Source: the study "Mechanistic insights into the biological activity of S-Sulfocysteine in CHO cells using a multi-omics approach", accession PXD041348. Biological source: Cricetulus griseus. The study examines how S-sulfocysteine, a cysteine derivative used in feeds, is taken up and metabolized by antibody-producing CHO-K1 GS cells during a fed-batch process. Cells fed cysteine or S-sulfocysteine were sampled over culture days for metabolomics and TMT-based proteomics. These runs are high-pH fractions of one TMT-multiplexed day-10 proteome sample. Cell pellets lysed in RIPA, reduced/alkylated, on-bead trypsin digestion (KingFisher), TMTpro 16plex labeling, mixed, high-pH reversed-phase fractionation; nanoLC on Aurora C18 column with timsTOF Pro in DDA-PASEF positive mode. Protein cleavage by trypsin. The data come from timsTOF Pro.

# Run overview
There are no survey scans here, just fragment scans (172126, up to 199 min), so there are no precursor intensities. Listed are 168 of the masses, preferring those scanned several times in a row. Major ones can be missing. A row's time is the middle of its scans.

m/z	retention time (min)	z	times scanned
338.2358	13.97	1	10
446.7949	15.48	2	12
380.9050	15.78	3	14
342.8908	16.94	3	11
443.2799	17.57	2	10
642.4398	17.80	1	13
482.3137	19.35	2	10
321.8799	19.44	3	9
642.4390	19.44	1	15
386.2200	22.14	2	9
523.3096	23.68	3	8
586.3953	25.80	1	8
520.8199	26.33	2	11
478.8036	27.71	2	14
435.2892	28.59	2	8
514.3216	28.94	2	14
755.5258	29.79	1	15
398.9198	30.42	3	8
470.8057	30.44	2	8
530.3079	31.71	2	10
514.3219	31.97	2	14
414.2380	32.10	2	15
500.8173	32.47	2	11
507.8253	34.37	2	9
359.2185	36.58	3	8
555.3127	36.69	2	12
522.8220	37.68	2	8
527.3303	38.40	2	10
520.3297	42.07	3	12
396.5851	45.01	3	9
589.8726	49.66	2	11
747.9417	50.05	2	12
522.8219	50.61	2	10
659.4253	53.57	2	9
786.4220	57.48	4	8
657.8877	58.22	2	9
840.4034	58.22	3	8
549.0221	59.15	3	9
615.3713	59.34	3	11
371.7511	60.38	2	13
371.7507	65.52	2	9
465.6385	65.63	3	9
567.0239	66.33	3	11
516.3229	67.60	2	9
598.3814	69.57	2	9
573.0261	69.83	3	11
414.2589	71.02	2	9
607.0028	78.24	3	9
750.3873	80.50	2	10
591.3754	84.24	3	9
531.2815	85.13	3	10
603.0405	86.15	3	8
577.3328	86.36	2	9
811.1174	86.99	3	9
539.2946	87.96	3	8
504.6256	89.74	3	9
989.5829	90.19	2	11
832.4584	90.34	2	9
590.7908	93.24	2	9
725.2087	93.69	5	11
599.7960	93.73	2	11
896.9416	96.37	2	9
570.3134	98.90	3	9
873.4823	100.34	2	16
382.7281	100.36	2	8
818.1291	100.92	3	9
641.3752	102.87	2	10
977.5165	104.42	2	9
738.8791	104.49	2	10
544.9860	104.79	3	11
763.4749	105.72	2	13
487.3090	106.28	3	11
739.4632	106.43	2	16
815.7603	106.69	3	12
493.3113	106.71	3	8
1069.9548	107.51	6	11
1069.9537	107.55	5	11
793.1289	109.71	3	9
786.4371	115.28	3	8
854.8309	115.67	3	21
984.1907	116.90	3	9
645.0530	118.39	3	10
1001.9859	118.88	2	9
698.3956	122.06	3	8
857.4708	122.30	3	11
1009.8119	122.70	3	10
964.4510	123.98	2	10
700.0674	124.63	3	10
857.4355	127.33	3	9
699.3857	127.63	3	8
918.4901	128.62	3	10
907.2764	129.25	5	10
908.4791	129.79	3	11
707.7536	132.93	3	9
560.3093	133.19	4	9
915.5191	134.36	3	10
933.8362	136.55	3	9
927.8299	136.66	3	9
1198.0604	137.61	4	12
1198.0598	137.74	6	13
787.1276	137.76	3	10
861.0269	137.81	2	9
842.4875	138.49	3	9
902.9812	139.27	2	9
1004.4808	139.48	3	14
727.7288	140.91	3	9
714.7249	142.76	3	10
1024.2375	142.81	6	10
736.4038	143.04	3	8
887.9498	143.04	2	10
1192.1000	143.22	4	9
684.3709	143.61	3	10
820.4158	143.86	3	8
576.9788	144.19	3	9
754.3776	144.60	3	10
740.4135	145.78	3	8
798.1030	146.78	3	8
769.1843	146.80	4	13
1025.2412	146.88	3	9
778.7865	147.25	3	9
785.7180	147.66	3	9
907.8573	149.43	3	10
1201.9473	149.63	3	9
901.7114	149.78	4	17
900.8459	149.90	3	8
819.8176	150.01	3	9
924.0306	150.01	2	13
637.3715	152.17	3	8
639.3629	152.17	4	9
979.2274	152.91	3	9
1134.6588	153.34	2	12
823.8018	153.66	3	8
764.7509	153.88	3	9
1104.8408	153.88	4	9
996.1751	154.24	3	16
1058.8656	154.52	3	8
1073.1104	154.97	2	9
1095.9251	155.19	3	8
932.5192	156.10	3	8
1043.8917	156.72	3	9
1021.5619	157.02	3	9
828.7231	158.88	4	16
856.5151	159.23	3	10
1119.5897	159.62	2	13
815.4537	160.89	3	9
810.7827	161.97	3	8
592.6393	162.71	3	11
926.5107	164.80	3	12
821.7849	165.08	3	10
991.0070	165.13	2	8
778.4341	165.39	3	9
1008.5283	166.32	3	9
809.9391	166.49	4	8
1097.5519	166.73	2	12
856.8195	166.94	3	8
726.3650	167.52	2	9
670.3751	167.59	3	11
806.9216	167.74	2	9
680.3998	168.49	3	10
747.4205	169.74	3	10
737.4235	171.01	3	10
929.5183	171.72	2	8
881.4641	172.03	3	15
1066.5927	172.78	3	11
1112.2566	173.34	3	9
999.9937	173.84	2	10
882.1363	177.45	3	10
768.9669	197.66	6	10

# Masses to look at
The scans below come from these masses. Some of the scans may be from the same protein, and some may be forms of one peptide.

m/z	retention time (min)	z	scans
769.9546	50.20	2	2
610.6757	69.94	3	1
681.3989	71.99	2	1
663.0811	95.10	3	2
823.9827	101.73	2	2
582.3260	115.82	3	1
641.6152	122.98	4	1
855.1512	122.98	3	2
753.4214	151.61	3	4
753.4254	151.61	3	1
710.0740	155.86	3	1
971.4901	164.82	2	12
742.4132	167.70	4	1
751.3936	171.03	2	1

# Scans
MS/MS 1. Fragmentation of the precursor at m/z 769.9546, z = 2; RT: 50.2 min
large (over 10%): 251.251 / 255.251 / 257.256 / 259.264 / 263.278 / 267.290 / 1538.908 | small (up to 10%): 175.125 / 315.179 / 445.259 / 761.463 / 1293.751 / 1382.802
Peptide call: [TMTpro]-IK[TMTpro]EDGAAAR
Probability correct: 80%
Marked peaks:
1538.908: precursor
445.259: y5
1293.751: b7

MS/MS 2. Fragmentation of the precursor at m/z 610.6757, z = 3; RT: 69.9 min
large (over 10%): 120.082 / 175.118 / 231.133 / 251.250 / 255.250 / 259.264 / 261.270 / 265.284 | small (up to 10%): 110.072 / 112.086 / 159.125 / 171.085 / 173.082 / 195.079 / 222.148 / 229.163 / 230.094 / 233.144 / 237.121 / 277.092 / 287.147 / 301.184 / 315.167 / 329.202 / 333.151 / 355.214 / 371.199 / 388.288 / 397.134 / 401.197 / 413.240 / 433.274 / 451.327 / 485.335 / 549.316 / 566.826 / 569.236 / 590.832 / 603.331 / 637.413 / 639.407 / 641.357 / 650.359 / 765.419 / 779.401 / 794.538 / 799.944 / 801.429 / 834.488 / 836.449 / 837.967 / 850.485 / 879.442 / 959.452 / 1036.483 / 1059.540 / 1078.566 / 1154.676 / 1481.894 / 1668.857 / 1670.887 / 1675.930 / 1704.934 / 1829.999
Peptide call: [TMTpro]-GK[TMTpro]PC[Carbamidomethyl]ETVFQR
Probability correct: 90%
Marked peaks:
120.082: immonium F
175.118: y1
1036.483: y8
1829.999: precursor
112.086: immonium R-17
590.832: b5^2+
650.359: y5
549.316: y4
641.357: b6^2+
794.538: b2
779.401: y6

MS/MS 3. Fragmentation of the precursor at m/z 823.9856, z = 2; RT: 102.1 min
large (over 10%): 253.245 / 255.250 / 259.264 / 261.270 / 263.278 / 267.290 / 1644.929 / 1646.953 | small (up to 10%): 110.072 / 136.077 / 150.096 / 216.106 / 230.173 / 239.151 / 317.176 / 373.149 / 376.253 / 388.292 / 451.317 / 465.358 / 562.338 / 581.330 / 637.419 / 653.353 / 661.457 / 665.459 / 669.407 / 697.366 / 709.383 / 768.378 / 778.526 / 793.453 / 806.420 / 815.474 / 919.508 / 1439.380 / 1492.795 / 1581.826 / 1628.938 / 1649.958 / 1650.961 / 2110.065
Peptide call: [TMTpro]-ANYDTLTLK[TMTpro]
Probability correct: 90%
Marked peaks:
1646.953: precursor
815.474: precursor-17^2+
768.378: b4
451.317: y1
665.459: y3
136.077: immonium Y
653.353: b3
376.253: b1
778.526: y4

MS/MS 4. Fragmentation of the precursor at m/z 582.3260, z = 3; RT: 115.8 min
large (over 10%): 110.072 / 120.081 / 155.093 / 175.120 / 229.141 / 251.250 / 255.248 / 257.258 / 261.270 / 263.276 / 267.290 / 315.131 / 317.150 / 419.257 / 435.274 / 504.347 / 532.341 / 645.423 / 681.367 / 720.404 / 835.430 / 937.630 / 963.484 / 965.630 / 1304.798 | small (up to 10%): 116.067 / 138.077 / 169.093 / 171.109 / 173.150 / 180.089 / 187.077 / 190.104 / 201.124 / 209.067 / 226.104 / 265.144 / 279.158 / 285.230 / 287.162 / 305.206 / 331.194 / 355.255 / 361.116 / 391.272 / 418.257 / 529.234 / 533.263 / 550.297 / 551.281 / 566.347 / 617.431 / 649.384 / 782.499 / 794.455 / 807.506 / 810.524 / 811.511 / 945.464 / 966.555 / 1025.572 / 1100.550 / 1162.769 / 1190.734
Peptide call: [TMTpro]-NLLHQDAVDLFR
Probability correct: 99%
Marked peaks:
110.072: immonium H
120.081: immonium F
419.257: b1
532.341: b2
645.423: b3
835.430: y7
720.404: y6
175.120: y1
963.484: y8
435.274: y3
315.131: internal QDA
504.347: a2
1100.550: y9
617.431: a3
533.263: y4-17
550.297: y4
1025.572: b6

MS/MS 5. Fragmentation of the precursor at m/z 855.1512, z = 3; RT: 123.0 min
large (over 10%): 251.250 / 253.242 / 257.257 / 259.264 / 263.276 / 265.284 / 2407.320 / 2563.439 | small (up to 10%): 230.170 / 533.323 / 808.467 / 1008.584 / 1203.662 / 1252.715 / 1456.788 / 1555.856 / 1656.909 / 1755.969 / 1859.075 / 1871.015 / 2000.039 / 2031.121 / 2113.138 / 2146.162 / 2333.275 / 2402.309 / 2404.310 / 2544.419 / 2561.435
Peptide call: [TMTpro]-IDGDK[TMTpro]DGFVTVDELK[TMTpro]
Probability correct: 90%
Marked peaks:
2563.439: precursor
1555.856: b9
2000.039: b13
1456.788: b8
1871.015: b12
2031.121: y13
1252.715: b6
1755.969: b11
1008.584: y6
1859.075: y11
1656.909: b10
533.323: b2
2146.162: y14
808.467: y4
2113.138: b14

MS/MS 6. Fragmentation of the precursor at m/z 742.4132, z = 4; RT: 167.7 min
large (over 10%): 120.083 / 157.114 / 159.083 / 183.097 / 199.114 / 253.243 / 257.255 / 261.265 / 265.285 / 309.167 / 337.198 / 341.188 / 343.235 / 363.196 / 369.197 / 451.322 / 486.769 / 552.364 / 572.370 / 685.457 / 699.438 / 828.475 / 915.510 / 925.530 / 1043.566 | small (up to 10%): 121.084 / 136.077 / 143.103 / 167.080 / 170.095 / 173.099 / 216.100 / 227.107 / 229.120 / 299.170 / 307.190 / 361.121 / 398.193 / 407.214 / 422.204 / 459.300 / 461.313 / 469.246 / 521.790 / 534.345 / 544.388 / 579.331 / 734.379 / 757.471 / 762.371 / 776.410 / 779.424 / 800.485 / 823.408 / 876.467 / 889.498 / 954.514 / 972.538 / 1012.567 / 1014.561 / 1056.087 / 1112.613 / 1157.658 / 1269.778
Peptide call: [TMTpro]-GPLLDDGALLQAVSAGATSPEFTK[TMTpro]
Probability correct: 99%
Marked peaks:
572.370: b3
1043.566: b8
120.083: immonium F
925.530: y5
451.322: y1
552.364: y2
699.438: y3
685.457: b4
915.510: b6
828.475: y4
972.538: b7
800.485: b5
776.410: y13-18^2+
1012.567: y6
954.514: b7-18
544.388: a3
299.170: internal QAV
216.100: internal SAG

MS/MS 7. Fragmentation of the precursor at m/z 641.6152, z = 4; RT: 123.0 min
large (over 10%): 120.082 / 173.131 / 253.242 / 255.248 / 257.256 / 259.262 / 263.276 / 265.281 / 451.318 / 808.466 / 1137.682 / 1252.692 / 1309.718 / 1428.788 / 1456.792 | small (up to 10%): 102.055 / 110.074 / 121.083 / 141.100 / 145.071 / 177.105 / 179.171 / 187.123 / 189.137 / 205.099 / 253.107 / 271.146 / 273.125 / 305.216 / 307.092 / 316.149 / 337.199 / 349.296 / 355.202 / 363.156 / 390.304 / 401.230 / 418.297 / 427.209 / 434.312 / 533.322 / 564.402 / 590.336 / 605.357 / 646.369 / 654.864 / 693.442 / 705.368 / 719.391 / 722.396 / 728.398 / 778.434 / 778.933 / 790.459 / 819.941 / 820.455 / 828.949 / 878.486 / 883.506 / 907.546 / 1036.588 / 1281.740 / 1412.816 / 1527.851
The same neutral mass as scan 5, at another charge and at about the same time. The peaks in common include that scan's b2, b6, b8 and y4.
Peptide call: [TMTpro]-IDGDK[TMTpro]DGFVTVDELK[TMTpro]
Probability correct: 99%
Marked peaks:
120.082: immonium F
1309.718: b7
1428.788: a8
1456.792: b8
451.318: y1
808.466: y4
1252.692: b6
1137.682: b5
533.322: b2
564.402: y2
693.442: y3
820.455: b10-17^2+
705.368: b4
828.949: b10^2+
646.369: b7-18^2+
590.336: b3
819.941: b10-18^2+
390.304: a1
418.297: b1
605.357: internal GDK[TMTpro]
907.546: y5
878.486: b11^2+
316.149: internal TVD
778.434: b9^2+
790.459: y4-18
102.055: immonium E

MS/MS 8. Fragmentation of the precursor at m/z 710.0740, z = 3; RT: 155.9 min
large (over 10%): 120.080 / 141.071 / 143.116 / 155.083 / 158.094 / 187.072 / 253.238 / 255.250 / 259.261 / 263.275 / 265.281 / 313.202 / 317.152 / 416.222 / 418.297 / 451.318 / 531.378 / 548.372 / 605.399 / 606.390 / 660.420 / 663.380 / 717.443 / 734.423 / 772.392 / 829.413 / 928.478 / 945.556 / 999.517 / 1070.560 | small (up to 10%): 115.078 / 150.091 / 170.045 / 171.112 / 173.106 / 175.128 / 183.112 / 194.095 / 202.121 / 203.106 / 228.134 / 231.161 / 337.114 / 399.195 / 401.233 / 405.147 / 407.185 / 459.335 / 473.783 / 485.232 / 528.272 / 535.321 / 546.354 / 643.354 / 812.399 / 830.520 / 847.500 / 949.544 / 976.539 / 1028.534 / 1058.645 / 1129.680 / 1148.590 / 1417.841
Peptide call: [TMTpro]-LLEGLDLAAVGEQVPGSR
Probability correct: 90%
Marked peaks:
945.556: b6
829.413: y8
717.443: b4
928.478: y9
660.420: b3
416.222: y4
999.517: y10
418.297: b1
531.378: b2
772.392: y7
158.094: y1-17
1070.560: y11
830.520: b5
643.354: y6
399.195: y4-17
1058.645: b7
228.134: internal AVG
812.399: y8-17
1129.680: b8
Further peaks fit a co-eluting peptide: [TMTpro]-VMAGALEGDLFIGPK[TMTpro], charge 3, m/z 709.41; its peaks: y1 451.318, b2 535.321, y2 548.372, b4 663.380, b6 847.500, b7 976.539, b9 1148.590

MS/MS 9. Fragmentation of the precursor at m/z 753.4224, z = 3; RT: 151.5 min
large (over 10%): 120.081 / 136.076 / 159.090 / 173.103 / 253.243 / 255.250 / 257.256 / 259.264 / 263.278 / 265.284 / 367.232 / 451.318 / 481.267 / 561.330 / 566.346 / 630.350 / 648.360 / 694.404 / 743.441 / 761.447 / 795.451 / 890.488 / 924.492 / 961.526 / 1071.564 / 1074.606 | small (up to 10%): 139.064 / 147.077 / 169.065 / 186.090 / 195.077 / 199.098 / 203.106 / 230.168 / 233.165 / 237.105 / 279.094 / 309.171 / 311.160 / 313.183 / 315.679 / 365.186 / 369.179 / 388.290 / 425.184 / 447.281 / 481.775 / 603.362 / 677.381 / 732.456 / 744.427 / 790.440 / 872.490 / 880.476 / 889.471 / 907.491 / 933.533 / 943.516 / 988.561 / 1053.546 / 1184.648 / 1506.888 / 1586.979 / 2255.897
Peptide call: [TMTpro]-AANSLEALIFETQDK[TMTpro]
Probability correct: 75%
Marked peaks:
890.488: b6
648.360: b4
961.526: b7
761.447: b5
120.081: immonium F
566.346: y2
795.451: y4
694.404: y3
1071.564: y6
630.350: b4-18
924.492: y5
743.441: b5-18
561.330: b3
451.318: y1
1074.606: b8
677.381: y3-17
1184.648: y7
943.516: b7-18
1053.546: y6-18
744.427: b5-17
933.533: a7

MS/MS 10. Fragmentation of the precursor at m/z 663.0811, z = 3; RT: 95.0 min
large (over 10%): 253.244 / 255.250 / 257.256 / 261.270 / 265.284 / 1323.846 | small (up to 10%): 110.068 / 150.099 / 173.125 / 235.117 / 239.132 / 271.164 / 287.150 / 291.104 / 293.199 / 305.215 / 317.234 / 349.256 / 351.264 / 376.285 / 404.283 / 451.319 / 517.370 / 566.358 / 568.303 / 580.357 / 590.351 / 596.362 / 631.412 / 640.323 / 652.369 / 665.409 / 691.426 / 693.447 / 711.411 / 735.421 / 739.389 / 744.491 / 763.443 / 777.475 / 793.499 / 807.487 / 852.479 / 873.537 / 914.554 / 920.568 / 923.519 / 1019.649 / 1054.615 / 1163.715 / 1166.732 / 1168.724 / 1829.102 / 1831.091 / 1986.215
Peptide call: [TMTpro]-LTK[TMTpro]EEIVDK[TMTpro]
Probability correct: 20%
Close rivals: [TMTpro]-VMTAPK[TMTpro]GIEK[TMTpro] as its M+1 isotope (5%)
The evidence is split between these peptides.
Marked peaks, taking the likeliest candidate:
451.319: y1
305.215: cleaved tag
665.409: y3
566.358: y2
596.362: b5-18^2+

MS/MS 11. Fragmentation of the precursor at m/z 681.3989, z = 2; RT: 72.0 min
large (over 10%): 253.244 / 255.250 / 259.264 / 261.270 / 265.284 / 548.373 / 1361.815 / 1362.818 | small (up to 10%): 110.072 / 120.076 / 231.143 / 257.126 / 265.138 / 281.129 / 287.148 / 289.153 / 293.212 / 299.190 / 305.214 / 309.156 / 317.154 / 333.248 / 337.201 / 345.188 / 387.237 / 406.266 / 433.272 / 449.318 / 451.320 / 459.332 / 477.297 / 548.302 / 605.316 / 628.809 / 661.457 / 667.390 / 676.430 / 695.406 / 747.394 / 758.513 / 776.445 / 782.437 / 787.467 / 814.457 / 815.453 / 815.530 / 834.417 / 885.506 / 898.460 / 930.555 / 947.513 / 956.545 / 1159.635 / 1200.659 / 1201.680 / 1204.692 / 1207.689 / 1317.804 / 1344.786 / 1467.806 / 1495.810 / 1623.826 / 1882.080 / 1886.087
Peptide call: [TMTpro]-TAAFSEK[TMTpro]
Probability correct: 90%
Marked peaks:
667.390: y3
451.320: y1
695.406: b4
406.266: b1
477.297: b2
305.214: cleaved tag
956.545: y6
885.506: y5
782.437: b5
814.457: y4

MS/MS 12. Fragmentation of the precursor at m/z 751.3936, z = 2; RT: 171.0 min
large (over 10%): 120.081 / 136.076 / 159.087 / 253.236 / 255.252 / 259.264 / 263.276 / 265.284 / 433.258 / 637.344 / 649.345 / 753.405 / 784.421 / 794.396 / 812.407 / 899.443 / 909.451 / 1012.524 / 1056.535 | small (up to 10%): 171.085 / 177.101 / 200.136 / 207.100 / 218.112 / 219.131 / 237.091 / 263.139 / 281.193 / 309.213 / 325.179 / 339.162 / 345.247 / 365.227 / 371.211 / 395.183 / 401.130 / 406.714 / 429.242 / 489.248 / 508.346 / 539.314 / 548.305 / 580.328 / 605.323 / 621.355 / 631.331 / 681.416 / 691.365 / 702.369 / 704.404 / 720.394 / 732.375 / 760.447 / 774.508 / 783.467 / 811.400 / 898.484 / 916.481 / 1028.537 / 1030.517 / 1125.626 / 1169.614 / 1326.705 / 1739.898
Peptide call: [TMTpro]-STSGFDIINML
Probability correct: 75%
Marked peaks:
120.081: immonium F
899.443: b6
637.344: b4
784.421: b5
1012.524: b7
580.328: b3
263.139: y2
1125.626: b8

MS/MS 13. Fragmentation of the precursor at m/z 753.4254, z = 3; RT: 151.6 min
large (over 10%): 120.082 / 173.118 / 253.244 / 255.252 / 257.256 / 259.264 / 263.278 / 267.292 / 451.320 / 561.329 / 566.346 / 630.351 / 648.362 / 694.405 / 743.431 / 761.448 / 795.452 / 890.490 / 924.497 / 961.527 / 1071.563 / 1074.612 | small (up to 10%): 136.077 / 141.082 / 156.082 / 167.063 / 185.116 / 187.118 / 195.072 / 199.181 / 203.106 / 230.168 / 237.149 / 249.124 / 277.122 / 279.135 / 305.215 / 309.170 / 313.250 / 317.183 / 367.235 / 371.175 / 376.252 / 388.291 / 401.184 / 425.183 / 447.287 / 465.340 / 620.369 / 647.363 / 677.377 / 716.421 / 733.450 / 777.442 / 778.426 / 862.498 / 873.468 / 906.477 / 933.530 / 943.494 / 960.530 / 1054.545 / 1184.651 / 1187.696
Peptide call: [TMTpro]-AANSLEALIFETQDK[TMTpro]
Probability correct: 75%
Marked peaks:
961.527: b7
890.490: b6
648.362: b4
761.448: b5
120.082: immonium F
795.452: y4
566.346: y2
1074.612: b8
1071.563: y6
630.351: b4-18
694.405: y3
561.329: b3
924.497: y5
451.320: y1
743.431: b5-18
1184.651: y7
447.287: b2
677.377: y3-17
733.450: a5
873.468: b6-17
620.369: a4
376.252: b1
933.530: a7
1054.545: y6-17
305.215: cleaved tag
777.442: y4-18
1187.696: b9
862.498: a6
778.426: y4-17

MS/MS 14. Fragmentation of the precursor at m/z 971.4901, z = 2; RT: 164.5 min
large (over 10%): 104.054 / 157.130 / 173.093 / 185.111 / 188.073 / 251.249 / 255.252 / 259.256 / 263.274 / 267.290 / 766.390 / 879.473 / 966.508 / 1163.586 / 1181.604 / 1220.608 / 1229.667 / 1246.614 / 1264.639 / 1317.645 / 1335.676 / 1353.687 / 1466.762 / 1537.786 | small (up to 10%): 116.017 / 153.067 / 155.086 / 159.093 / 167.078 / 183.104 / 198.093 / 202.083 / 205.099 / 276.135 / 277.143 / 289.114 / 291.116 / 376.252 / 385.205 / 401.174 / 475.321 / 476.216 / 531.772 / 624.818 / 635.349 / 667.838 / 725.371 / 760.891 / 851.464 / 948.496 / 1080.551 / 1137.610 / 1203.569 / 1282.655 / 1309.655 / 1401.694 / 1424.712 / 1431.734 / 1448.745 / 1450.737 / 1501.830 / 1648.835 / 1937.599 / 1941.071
Peptide call: no peptide assigned

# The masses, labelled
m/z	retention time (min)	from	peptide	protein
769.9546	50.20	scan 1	[TMTpro]-IK[TMTpro]EDGAAAR (uncertain)	Synaptojanin-2-binding protein (G3H1N0), if the peptide is right
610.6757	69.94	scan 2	[TMTpro]-GK[TMTpro]PC[Carbamidomethyl]ETVFQR	Pseudouridylate synthase RPUSD2 (G3HYS7)
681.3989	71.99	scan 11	[TMTpro]-TAAFSEK[TMTpro]	Pseudouridylate synthase RPUSD2 (G3HYS7)
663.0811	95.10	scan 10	[TMTpro]-LTK[TMTpro]EEIVDK[TMTpro] (only a guess)	Calumenin (G3GZ90), if the peptide is right
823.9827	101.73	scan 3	[TMTpro]-ANYDTLTLK[TMTpro]	Armh3
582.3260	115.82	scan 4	[TMTpro]-NLLHQDAVDLFR	Synaptojanin-2-binding protein (G3H1N0)
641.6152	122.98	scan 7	[TMTpro]-IDGDK[TMTpro]DGFVTVDELK[TMTpro]	Calumenin (G3GZ90)
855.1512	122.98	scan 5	[TMTpro]-IDGDK[TMTpro]DGFVTVDELK[TMTpro]	Calumenin (G3GZ90)
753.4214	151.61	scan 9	[TMTpro]-AANSLEALIFETQDK[TMTpro] (uncertain)	-
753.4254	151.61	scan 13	[TMTpro]-AANSLEALIFETQDK[TMTpro] (uncertain)	-
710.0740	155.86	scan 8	[TMTpro]-LLEGLDLAAVGEQVPGSR	Pseudouridylate synthase RPUSD2 (G3HYS7)
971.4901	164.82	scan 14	unassigned	-
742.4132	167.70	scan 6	[TMTpro]-GPLLDDGALLQAVSAGATSPEFTK[TMTpro]	Fam98a
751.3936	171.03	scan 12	[TMTpro]-STSGFDIINML (uncertain)	Armh3, if the peptide is right

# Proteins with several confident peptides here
- Scans 2, 8 and 11: 3 peptides of Pseudouridylate synthase RPUSD2 (I79_016219, G3HYS7). These scans cover residues 82-99, 313-319 and 368-377 of its 568 residues.